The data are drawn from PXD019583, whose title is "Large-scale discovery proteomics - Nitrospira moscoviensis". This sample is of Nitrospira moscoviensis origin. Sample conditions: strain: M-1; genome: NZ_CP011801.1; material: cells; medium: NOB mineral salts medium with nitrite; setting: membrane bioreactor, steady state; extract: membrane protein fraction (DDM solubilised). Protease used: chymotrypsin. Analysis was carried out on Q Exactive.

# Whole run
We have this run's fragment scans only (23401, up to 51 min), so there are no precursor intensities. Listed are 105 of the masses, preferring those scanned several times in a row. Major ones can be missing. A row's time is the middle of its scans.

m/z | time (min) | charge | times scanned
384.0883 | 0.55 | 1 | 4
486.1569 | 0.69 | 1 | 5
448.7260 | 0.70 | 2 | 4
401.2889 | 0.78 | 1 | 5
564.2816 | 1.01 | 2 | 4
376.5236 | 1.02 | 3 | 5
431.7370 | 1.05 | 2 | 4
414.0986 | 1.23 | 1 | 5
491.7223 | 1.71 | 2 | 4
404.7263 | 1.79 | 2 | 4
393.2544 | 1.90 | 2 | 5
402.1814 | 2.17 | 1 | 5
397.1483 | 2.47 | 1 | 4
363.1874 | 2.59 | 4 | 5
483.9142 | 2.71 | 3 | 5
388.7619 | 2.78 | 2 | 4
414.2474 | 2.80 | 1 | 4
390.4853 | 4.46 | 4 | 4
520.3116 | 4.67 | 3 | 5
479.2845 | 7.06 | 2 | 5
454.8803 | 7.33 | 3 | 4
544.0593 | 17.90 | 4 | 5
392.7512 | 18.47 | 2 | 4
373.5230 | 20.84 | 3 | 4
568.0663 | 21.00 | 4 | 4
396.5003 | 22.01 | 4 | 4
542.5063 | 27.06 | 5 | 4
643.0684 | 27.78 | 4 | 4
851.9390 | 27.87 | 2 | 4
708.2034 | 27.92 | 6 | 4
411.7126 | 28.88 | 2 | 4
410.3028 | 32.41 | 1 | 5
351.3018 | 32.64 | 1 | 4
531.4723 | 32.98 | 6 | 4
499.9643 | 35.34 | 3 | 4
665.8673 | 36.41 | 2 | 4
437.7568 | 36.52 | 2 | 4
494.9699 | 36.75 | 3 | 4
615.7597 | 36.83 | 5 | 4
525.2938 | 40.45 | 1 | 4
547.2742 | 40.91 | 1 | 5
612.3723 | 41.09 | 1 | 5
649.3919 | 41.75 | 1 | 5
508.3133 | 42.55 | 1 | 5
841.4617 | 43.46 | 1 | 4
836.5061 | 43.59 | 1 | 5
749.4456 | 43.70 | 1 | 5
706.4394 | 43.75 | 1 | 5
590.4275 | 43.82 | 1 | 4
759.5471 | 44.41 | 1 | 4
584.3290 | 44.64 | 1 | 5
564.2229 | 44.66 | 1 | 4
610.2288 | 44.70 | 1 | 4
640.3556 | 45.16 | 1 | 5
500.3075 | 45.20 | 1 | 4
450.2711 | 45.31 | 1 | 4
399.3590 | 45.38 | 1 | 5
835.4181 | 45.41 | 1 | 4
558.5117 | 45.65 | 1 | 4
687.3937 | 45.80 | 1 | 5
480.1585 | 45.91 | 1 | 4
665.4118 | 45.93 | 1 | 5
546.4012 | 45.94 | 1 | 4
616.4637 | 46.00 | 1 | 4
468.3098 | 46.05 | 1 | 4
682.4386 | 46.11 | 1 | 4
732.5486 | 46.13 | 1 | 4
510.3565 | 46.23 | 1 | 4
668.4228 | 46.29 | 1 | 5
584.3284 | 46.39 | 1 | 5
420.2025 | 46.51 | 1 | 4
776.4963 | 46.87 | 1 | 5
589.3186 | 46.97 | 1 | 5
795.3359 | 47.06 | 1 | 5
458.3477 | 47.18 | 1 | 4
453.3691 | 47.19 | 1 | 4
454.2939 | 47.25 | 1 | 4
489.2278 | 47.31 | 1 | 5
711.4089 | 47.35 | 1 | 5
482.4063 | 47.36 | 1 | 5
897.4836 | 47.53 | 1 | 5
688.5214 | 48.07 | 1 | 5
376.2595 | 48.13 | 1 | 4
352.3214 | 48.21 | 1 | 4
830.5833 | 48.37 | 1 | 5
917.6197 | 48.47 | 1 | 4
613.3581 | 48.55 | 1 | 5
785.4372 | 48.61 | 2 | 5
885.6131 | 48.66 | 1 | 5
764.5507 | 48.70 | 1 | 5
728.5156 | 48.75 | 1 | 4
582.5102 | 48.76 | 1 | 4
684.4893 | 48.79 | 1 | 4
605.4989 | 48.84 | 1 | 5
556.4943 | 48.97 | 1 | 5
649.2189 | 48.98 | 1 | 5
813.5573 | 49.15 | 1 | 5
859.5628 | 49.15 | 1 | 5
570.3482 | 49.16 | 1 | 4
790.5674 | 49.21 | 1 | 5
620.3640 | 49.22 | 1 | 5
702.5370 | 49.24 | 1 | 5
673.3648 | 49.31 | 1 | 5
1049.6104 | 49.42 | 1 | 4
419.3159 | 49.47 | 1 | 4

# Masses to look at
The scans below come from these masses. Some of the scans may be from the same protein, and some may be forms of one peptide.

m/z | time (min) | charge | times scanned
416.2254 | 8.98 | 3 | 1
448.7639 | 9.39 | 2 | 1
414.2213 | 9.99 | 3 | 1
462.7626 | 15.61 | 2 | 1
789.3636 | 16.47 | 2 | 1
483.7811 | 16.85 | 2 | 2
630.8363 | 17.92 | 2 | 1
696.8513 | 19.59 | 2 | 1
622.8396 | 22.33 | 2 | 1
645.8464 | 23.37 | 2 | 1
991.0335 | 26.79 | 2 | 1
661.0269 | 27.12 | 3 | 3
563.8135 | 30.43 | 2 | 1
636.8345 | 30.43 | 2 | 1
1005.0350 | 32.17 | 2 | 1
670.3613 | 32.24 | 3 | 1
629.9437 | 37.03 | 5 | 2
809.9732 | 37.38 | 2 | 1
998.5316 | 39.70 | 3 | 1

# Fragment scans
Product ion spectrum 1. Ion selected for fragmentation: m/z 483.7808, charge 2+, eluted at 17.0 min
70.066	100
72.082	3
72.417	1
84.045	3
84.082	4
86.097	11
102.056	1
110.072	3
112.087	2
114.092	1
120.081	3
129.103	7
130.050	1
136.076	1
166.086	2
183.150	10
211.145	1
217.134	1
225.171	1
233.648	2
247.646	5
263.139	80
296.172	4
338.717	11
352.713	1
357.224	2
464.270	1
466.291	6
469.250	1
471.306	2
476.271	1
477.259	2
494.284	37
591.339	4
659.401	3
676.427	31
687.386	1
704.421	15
Potential peptides: {"RISHPLPF": 0.99}
Matched peaks:
immonium P: 70.066
immonium L/I: 86.097
immonium H: 110.072
immonium R-NH3: 112.087
immonium F: 120.081
y1+: 166.086
int PL-CO: 183.150
int PL: 211.145
b4++: 247.646
y2+: 263.139
b5++: 296.172
b6++: 352.713
b3+: 357.224
a4+: 466.291
b4-H2O+: 476.271
b4-NH3+: 477.259
b4+: 494.284
b5+: 591.339
a6+: 676.427
b6+: 704.421

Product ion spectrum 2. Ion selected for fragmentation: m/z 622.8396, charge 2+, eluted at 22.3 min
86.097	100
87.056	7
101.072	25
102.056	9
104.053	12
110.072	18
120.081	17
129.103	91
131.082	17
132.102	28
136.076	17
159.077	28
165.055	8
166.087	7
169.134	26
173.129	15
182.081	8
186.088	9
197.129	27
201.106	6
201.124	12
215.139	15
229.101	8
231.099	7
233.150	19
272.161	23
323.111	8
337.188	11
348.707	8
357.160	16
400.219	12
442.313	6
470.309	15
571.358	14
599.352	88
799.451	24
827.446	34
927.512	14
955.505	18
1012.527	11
Potential peptides: {"RLTVEPMQGTL": 0.99}
Matched peaks:
immonium L/I: 86.097
immonium Q: 101.072
immonium E: 102.056
immonium M: 104.053
int GT-CO: 131.082
y1+: 132.102
int GT: 159.077
int TV-CO: 173.129
int QG: 186.088
int PM-CO: 201.106
int TV: 201.124
y2-H2O+: 215.139
int PM: 229.101
y2+: 233.150
y3-H2O+: 272.161
b6++: 348.707
int PMQ: 357.160
y4-H2O+: 400.219
a4+: 442.313
b4+: 470.309
a5+: 571.358
b5+: 599.352
a7+: 799.451
b7+: 827.446
a8+: 927.512
b8+: 955.505
b9+: 1012.527

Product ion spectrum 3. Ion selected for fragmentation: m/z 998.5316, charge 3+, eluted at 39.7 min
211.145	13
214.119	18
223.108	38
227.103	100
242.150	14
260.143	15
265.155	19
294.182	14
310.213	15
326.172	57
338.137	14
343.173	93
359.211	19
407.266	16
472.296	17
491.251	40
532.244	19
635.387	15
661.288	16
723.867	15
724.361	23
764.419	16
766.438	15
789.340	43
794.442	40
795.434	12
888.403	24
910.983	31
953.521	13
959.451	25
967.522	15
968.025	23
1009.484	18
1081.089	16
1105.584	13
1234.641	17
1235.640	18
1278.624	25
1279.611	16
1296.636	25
Potential peptides: {"RADPHGFLDSVTPPVILDEVQNVPEVF as its M+3 isotope": 0.55, "RADPHGFLDSVTPPVILDEVQN[Deamidated]VPEVF as its M+2 isotope": 0.05, "another sequence or form": 0.40}
Matched peaks, taking the likeliest candidate:
y2+: 265.155
int PPV: 294.182
int PVI: 310.213
int VPE: 326.172
b3+: 343.173
int PPVI: 407.266
y4+: 491.251
b9+: 1009.484
b12-H2O+: 1278.624
b12-NH3+: 1279.611
b12+: 1296.636

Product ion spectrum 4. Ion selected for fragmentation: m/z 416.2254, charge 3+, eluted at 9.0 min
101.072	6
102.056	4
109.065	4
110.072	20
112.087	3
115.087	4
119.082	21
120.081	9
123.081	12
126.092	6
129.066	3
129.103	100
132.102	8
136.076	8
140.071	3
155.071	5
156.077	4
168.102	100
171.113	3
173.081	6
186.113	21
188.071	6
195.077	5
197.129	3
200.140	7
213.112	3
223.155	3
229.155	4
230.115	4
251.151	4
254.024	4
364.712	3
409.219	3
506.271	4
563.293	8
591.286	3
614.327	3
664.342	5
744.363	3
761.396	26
Potential peptides: {"TQGAKPTGPSRF": 0.90}
Matched peaks:
immonium Q: 101.072
immonium R-NH3: 112.087
immonium F: 120.081
b2+: 230.115
y3+: 409.219
y4+: 506.271
y5+: 563.293
y6+: 664.342
y7-NH3+: 744.363
y7+: 761.396

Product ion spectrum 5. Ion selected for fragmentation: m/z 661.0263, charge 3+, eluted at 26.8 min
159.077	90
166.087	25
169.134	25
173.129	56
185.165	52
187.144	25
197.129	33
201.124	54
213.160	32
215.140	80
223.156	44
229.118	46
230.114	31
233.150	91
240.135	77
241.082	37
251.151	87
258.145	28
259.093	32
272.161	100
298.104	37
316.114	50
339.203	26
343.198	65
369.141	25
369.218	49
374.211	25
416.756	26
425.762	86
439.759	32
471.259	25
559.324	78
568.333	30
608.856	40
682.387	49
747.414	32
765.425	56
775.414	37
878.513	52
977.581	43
Potential peptides: {"HLKEGTVLVGTVEEGAAGTL": 0.90}
Matched peaks:
int GT: 159.077
int TV-CO: 173.129
int VL-CO: 185.165
int TV: 201.124
int VL: 213.160
y2-H2O+: 215.140
a2+: 223.156
int VE: 229.118
int AGT: 230.114
y2+: 233.150
int KE-H2O: 240.135
int EE-H2O: 241.082
b2+: 251.151
int KE: 258.145
int EE: 259.093
y3-H2O+: 272.161
int EEG-H2O: 298.104
int EEG: 316.114
y4-H2O+: 343.198
b7-H2O++: 374.211
b8++: 439.759
y6-H2O+: 471.259
b11-H2O++: 559.324
b11++: 568.333
b12-H2O++: 608.856
b13++: 682.387
b7-H2O+: 747.414
b7+: 765.425
b15++: 775.414
b8+: 878.513
b9+: 977.581

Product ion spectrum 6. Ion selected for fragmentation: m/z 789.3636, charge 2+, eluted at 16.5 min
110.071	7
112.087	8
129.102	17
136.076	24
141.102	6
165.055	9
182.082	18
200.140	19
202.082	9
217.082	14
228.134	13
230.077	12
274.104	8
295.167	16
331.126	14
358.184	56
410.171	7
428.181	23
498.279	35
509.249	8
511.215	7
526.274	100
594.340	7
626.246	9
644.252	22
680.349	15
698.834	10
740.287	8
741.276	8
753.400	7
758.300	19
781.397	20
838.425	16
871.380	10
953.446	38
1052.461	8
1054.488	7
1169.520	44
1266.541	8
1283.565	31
Potential peptides: {"NSRPAPGTGDTDNLY": 0.99}
Matched peaks:
immonium R-NH3: 112.087
immonium Y: 136.076
y1+: 182.082
int NL-CO: 200.140
b2+: 202.082
int DT: 217.082
int NL: 228.134
int DN: 230.077
int TGD: 274.104
y2+: 295.167
int TDN: 331.126
b3+: 358.184
int PGTGD: 428.181
a5+: 498.279
b5-NH3+: 509.249
b5+: 526.274
b7+: 680.349
b14++: 698.834
a8+: 753.400
b8+: 781.397
b9+: 838.425
b10+: 953.446
y10+: 1052.461
b11+: 1054.488
b12+: 1169.520
b13-NH3+: 1266.541
b13+: 1283.565

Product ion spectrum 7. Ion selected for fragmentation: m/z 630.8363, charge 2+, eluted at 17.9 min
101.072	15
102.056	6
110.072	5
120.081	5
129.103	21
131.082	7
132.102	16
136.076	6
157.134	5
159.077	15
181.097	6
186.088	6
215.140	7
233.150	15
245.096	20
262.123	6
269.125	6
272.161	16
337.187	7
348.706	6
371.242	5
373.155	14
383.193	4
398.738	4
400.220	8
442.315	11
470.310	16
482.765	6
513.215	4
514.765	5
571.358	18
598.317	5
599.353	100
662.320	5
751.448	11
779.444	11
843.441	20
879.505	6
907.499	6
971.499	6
Against scan 2, the neutral mass is about 15.99 Da heavier. Recurring here: scan 2's b4+, b5+, b6++, y1+ and y2+. Moved by the same mass: that scan's b7+ to 843.441, b8+ to 971.499.
Potential peptides: {"RLTVEPM[Oxidation]QGTL": 0.99}
Matched peaks:
immonium Q: 101.072
immonium E: 102.056
int GT-CO: 131.082
y1+: 132.102
int GT: 159.077
int QG: 186.088
y2-H2O+: 215.140
y2+: 233.150
int PM[Oxidation]: 245.096
y3-H2O+: 272.161
b6++: 348.706
b3+: 371.242
int PM[Oxidation]Q: 373.155
y4-H2O+: 400.220
a4+: 442.315
b4+: 470.310
b9++: 514.765
a5+: 571.358
y6-CH4SO+: 598.317
b5+: 599.353
y6+: 662.320
b7-CH4SO+: 779.444
b7+: 843.441
b8-CH4SO+: 907.499
b8+: 971.499

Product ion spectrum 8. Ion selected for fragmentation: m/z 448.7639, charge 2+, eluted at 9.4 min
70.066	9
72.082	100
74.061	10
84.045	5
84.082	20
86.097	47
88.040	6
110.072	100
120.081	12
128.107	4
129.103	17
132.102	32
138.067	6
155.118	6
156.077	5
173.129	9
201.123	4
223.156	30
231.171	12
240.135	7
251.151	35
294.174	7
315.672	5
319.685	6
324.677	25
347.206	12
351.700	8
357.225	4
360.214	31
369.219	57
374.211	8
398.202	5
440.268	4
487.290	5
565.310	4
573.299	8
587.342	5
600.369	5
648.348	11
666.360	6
Potential peptides: {"HLKEGTVL": 0.99}
Matched peaks:
immonium V: 72.082
immonium T: 74.061
immonium E-H2O: 84.045
immonium K-NH3: 84.082
immonium L/I: 86.097
immonium H: 110.072
y1+: 132.102
int TV-CO: 173.129
int TV: 201.123
a2+: 223.156
y2+: 231.171
b2+: 251.151
b6-H2O++: 324.677
b7-H2O++: 374.211
b5+: 565.310
b6-H2O+: 648.348
b6+: 666.360

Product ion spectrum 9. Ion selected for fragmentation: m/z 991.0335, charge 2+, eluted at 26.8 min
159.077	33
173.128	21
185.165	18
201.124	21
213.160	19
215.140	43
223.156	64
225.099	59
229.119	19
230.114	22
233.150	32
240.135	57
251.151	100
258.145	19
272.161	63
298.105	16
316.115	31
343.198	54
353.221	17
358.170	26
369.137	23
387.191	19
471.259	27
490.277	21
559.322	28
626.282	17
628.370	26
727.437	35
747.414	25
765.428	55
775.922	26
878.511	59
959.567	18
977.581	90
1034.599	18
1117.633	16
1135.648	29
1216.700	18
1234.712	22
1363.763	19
The same neutral mass as scan 5, at another charge and at about the same time. Shared peaks include that scan's b2+, b7+, b8+, b9+ and y2+.
Potential peptides: {"HLKEGTVLVGTVEEGAAGTL": 0.90}
Matched peaks:
int GT: 159.077
int TV-CO: 173.128
int VL-CO: 185.165
int TV: 201.124
int VL: 213.160
y2-H2O+: 215.140
a2+: 223.156
int VE: 229.119
int AGT: 230.114
y2+: 233.150
int KE-H2O: 240.135
b2+: 251.151
int KE: 258.145
y3-H2O+: 272.161
int EEG-H2O: 298.105
int EEG: 316.115
y4-H2O+: 343.198
int EGTV: 387.191
y6-H2O+: 471.259
b4-H2O+: 490.277
b11-H2O++: 559.322
b7-H2O+: 747.414
b7+: 765.428
b8+: 878.511
b9-H2O+: 959.567
b9+: 977.581
b10+: 1034.599
b11-H2O+: 1117.633
b11+: 1135.648
b12-H2O+: 1216.700
b12+: 1234.712
b13+: 1363.763

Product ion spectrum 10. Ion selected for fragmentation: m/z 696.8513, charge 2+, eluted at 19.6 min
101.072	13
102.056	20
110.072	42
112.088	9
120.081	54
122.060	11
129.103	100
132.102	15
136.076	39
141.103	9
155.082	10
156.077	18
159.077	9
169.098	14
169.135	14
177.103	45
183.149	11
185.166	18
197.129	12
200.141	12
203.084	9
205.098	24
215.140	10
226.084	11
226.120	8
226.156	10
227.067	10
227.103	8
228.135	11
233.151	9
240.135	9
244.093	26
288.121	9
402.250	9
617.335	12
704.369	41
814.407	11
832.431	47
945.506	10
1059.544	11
Potential peptides: {"GFENIQSSQNRL": 0.99}
Matched peaks:
immonium Q: 101.072
immonium E: 102.056
immonium R-NH3: 112.088
immonium F: 120.081
y1+: 132.102
a2+: 177.103
b2+: 205.098
y3+: 402.250
y5+: 617.335
y6+: 704.369
y7-H2O+: 814.407
y7+: 832.431
y8+: 945.506
y9+: 1059.544

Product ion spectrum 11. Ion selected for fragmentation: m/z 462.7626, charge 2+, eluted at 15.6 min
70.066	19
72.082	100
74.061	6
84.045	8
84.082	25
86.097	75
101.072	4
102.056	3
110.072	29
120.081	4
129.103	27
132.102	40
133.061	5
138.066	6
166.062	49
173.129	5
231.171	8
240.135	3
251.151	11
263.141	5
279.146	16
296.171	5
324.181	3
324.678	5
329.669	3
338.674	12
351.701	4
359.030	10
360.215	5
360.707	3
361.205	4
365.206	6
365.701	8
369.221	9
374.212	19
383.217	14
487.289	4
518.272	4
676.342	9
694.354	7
Relative to scan 8, this peptide measures about 28.00 Da heavier. Shared peaks include that scan's y1+ and y2+. Shifted by that mass: that scan's b2+ to 279.146, b6+ to 694.354.
Potential peptides: {"[Formyl]-HLKEGTVL": 0.85, "another sequence or form": 0.15}
Matched peaks:
immonium V: 72.082
immonium T: 74.061
immonium E-H2O: 84.045
immonium K-NH3: 84.082
immonium L/I: 86.097
immonium E: 102.056
immonium H: 110.072
y1+: 132.102
a1+: 138.066
b1+: 166.062
y2+: 231.171
a2+: 251.151
b2+: 279.146
b6-H2O++: 338.674
b6-H2O+: 676.342
b6+: 694.354

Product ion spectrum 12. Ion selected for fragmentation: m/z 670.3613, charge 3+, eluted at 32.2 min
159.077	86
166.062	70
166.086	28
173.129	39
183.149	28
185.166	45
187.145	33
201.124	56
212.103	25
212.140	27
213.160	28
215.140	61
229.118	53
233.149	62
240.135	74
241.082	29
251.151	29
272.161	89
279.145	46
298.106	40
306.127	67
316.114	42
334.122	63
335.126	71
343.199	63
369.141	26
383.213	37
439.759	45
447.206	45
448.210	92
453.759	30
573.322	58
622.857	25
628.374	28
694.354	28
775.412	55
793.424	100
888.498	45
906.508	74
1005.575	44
Potential peptides: {"[Formyl]-HLKEGTVLVGTVEEGAAGTL": 0.40, "another sequence or form": 0.60}
Matched peaks:
int GT: 159.077
b1+: 166.062
int TV-CO: 173.129
int VL-CO: 185.166
int TV: 201.124
int VL: 213.160
y2-H2O+: 215.140
int VE: 229.118
y2+: 233.149
a2+: 251.151
y3-H2O+: 272.161
b2+: 279.145
int EEG-H2O: 298.106
int EEG: 316.114
y4-H2O+: 343.199
b8++: 453.759
b11-H2O++: 573.322
b12-H2O++: 622.857
b6+: 694.354
b7-H2O+: 775.412
b7+: 793.424
b8-H2O+: 888.498
b8+: 906.508
b9+: 1005.575

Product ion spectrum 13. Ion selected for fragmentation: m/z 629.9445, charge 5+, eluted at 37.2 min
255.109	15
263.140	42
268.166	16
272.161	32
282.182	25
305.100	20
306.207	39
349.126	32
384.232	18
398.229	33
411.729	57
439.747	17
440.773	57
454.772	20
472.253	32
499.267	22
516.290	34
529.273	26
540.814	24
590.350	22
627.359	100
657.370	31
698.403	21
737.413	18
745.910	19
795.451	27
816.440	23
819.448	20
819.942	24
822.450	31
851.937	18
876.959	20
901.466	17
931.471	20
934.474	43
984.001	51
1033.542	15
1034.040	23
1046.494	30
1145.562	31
Potential peptides: not identified

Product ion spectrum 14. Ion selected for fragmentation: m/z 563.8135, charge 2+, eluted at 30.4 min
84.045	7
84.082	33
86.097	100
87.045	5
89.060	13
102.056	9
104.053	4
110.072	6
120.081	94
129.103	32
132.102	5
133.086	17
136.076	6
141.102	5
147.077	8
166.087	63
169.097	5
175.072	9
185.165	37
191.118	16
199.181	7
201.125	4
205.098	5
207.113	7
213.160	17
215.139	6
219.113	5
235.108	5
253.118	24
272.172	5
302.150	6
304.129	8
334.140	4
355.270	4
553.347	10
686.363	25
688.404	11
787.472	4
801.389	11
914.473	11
Potential peptides: {"KLIEGFVSSF": 0.95}
Matched peaks:
immonium E-H2O: 84.045
immonium K-NH3: 84.082
immonium L/I: 86.097
immonium E: 102.056
immonium F: 120.081
int SS-CO: 147.077
y1+: 166.087
int SS: 175.072
int GF: 205.098
y2-H2O+: 235.108
y2+: 253.118
int EGF: 334.140
b3+: 355.270
b6+: 688.404
b7+: 787.472

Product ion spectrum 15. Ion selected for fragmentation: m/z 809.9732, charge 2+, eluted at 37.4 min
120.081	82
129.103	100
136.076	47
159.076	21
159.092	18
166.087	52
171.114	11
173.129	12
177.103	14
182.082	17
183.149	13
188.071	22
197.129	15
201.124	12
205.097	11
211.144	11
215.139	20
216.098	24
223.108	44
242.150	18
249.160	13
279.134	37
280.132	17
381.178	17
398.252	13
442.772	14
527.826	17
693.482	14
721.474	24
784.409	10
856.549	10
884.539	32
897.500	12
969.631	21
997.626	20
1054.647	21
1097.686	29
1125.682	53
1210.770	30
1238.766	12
Potential peptides: {"IQRPIIYIGALTGGF": 0.99}
Matched peaks:
immonium F: 120.081
immonium Y: 136.076
int TG: 159.076
y1+: 166.087
int IG: 171.114
int PI-CO: 183.149
int LT-H2O: 197.129
y2-H2O+: 205.097
int PI: 211.144
int LT: 215.139
int TGG: 216.098
y2+: 223.108
b2+: 242.150
y3+: 280.132
y4+: 381.178
b3+: 398.252
b7++: 442.772
b9++: 527.826
a6+: 693.482
b6+: 721.474
a7+: 856.549
b7+: 884.539
a8+: 969.631
b8+: 997.626
b9+: 1054.647
a10+: 1097.686
b10+: 1125.682
a11+: 1210.770
b11+: 1238.766

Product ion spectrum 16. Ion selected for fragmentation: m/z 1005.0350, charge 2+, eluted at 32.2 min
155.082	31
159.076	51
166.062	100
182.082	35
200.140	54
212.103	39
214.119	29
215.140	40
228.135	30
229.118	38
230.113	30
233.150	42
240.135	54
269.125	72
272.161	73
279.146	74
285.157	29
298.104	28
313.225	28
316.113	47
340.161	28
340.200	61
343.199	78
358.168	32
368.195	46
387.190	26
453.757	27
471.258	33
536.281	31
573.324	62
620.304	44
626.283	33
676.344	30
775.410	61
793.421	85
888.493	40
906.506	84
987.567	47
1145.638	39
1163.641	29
Potential peptides: {"[Formyl]-HLKEGTVLVGTVEEGAAGTL": 0.40, "another sequence or form": 0.60}
Matched peaks:
int GT: 159.076
b1+: 166.062
int AGT-H2O: 212.103
y2-H2O+: 215.140
int VE: 229.118
int AGT: 230.113
y2+: 233.150
y3-H2O+: 272.161
b2+: 279.146
int EEG-H2O: 298.104
int EEG: 316.113
y4-H2O+: 343.199
int EGTV: 387.190
y6-H2O+: 471.258
b4+: 536.281
b11-H2O++: 573.324
b6-H2O+: 676.344
b7-H2O+: 775.410
b7+: 793.421
b8-H2O+: 888.493
b8+: 906.506
b9-H2O+: 987.567
b11-H2O+: 1145.638
b11+: 1163.641

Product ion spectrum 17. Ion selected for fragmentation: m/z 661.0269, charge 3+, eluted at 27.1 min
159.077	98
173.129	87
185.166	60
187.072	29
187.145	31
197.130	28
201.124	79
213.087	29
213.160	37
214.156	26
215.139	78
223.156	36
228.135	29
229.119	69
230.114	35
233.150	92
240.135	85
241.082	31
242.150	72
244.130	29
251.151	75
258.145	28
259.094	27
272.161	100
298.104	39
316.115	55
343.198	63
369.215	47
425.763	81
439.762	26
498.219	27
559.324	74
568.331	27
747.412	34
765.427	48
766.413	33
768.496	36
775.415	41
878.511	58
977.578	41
The same precursor as scan 5 and at about the same time. The peaks in common include scan 5's b2+, b7+, b8+, b8++, b9+, b11++, b15++ and y2+.
Potential peptides: {"HLKEGTVLVGTVEEGAAGTL": 0.90}
Matched peaks:
int GT: 159.077
int TV-CO: 173.129
int VL-CO: 185.166
int EG: 187.072
int TV: 201.124
int VL: 213.160
y2-H2O+: 215.139
a2+: 223.156
int VE: 229.119
int AGT: 230.114
y2+: 233.150
int KE-H2O: 240.135
int EE-H2O: 241.082
b2+: 251.151
int KE: 258.145
int EE: 259.094
y3-H2O+: 272.161
int EEG-H2O: 298.104
int EEG: 316.115
y4-H2O+: 343.198
b8++: 439.762
b11-H2O++: 559.324
b11++: 568.331
b7-H2O+: 747.412
b7+: 765.427
b15-H2O++: 766.413
b15++: 775.415
b8+: 878.511
b9+: 977.578

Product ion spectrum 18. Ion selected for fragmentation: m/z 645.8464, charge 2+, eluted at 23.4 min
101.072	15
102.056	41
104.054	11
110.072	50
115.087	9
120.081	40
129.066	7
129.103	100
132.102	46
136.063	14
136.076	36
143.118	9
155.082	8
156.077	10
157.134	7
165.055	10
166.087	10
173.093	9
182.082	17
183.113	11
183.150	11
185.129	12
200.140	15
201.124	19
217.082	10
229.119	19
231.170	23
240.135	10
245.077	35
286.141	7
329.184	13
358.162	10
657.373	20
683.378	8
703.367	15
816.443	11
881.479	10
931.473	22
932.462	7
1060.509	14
Potential peptides: {"AKETTTALDEVL": 0.99}
Matched peaks:
immonium E: 102.056
y1+: 132.102
b2-NH3+: 183.113
b2+: 200.140
y2+: 231.170
b3+: 329.184
int LDE: 358.162
b7+: 703.367
b8+: 816.443
b9+: 931.473
b10+: 1060.509

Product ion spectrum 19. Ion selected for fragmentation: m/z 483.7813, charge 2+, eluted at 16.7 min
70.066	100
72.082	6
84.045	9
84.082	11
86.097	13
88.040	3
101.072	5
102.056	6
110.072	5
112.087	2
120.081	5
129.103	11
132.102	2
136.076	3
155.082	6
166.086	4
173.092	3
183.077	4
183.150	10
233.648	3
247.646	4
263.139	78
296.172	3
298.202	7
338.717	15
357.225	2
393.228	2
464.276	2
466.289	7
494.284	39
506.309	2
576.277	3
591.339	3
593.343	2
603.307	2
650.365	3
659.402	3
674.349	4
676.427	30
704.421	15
Same precursor as scan 1 and at about the same time. Shared peaks include scan 1's b3+, b4+, b4++, b5+, b5++, b6+, y1+ and y2+.
Potential peptides: {"RISHPLPF": 0.98}
Matched peaks:
immonium P: 70.066
immonium L/I: 86.097
immonium H: 110.072
immonium R-NH3: 112.087
immonium F: 120.081
y1+: 166.086
b4++: 247.646
y2+: 263.139
b5++: 296.172
b3+: 357.225
a4+: 466.289
b4+: 494.284
b5+: 591.339
a6+: 676.427
b6+: 704.421

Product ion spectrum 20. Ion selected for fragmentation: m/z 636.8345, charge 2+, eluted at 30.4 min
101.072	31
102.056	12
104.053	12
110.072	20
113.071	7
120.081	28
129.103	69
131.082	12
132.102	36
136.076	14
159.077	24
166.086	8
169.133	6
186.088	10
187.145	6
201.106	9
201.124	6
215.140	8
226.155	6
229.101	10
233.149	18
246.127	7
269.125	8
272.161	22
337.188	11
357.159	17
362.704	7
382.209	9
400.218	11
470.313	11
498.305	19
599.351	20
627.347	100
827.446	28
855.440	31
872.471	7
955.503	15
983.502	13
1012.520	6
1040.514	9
Against scan 2, the neutral mass is about 27.99 Da heavier. The peaks in common include that scan's y1+ and y2+. Moved by the same mass, divided by the ion's charge: that scan's b4+ to 498.305, b5+ to 627.347, b6++ to 362.704, b7+ to 855.440, b8+ to 983.502.
Potential peptides: {"[Formyl]-RLTVEPMQGTL": 0.80, "another sequence or form": 0.20}
Matched peaks:
immonium Q: 101.072
immonium E: 102.056
immonium M: 104.053
int GT-CO: 131.082
y1+: 132.102
int GT: 159.077
int QG: 186.088
int PM-CO: 201.106
int TV: 201.124
y2-H2O+: 215.140
int PM: 229.101
y2+: 233.149
y3-H2O+: 272.161
int PMQ: 357.159
b6++: 362.704
b3-NH3+: 382.209
y4-H2O+: 400.218
a4+: 470.313
b4+: 498.305
a5+: 599.351
b5+: 627.347
a7+: 827.446
b7+: 855.440
a8+: 955.503
b8+: 983.502
a9+: 1012.520
b9+: 1040.514

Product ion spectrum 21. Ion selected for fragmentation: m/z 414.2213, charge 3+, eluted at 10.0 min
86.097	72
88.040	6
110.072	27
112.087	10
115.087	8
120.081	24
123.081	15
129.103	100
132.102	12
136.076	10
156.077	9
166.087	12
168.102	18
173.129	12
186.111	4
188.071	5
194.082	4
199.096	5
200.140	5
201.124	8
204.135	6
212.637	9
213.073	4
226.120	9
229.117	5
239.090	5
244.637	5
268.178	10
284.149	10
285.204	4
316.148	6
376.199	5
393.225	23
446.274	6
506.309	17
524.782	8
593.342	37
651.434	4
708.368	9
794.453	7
Potential peptides: {"KRM[Oxidation]TDSIRAF": 0.99}
Matched peaks:
immonium L/I: 86.097
immonium D: 88.040
immonium R-NH3: 112.087
immonium F: 120.081
y1+: 166.087
b2-NH3+: 268.178
b2+: 285.204
b5-NH3++: 316.148
y3-NH3+: 376.199
y3+: 393.225
y4+: 506.309
y5+: 593.342
y6+: 708.368

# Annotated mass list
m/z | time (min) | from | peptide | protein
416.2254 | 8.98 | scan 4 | TQGAKPTGPSRF | rpoZ
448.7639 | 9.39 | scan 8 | HLKEGTVL | DUF481 domain-containing protein (A0A0K2G6T4)
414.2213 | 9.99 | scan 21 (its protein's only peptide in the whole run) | KRM[Oxidation]TDSIRAF | secE (rests on one peptide)
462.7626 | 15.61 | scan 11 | [Formyl]-HLKEGTVL | DUF481 domain-containing protein (A0A0K2G6T4)
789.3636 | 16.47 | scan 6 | NSRPAPGTGDTDNLY | DUF481 domain-containing protein (A0A0K2G6T4)
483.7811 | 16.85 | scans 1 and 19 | RISHPLPF | DUF481 domain-containing protein (A0A0K2G6T4)
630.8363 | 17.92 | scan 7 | RLTVEPM[Oxidation]QGTL | DUF481 domain-containing protein (A0A0K2G6T4)
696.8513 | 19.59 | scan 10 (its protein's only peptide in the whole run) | GFENIQSSQNRL | Secreted protein (A0A0K2GJJ5) (rests on one peptide)
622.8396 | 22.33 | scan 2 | RLTVEPMQGTL | DUF481 domain-containing protein (A0A0K2G6T4)
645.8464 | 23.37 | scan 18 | AKETTTALDEVL | rpoZ
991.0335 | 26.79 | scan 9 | HLKEGTVLVGTVEEGAAGTL | DUF481 domain-containing protein (A0A0K2G6T4)
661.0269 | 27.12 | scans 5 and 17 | HLKEGTVLVGTVEEGAAGTL | DUF481 domain-containing protein (A0A0K2G6T4)
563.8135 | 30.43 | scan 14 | KLIEGFVSSF | DUF481 domain-containing protein (A0A0K2G6T4)
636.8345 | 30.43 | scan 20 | [Formyl]-RLTVEPMQGTL (uncertain) | DUF481 domain-containing protein (A0A0K2G6T4), if the peptide is right
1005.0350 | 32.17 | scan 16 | [Formyl]-HLKEGTVLVGTVEEGAAGTL (only a guess) | DUF481 domain-containing protein (A0A0K2G6T4), if the peptide is right
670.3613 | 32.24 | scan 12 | [Formyl]-HLKEGTVLVGTVEEGAAGTL (only a guess) | DUF481 domain-containing protein (A0A0K2G6T4), if the peptide is right
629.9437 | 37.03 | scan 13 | no label | -
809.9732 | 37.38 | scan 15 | IQRPIIYIGALTGGF | DUF481 domain-containing protein (A0A0K2G6T4)
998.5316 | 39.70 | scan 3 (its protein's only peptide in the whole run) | RADPHGFLDSVTPPVILDEVQNVPEVF as its M+3 isotope (uncertain) | ATPase (AAA+ superfamily) (A0A0K2GH46), if the peptide is right (rests on one peptide)

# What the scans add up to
- Scans 1, 2, 5, 6, 7, 8, 9, 11, 14, 15, 17 and 19: 7 peptides of DUF481 domain-containing protein (NITMOv2_0200, A0A0K2G6T4). These scans cover residues 72-110, 124-138, 312-321 and 328-342 of its 356 residues. Scans 12, 16 and 20 may belong here too.
- Scans 4 and 18: 2 peptides of DNA-directed RNA polymerase subunit omega (rpoZ, A0A0K2GC18). These scans cover residues 34-57 of its 121 residues.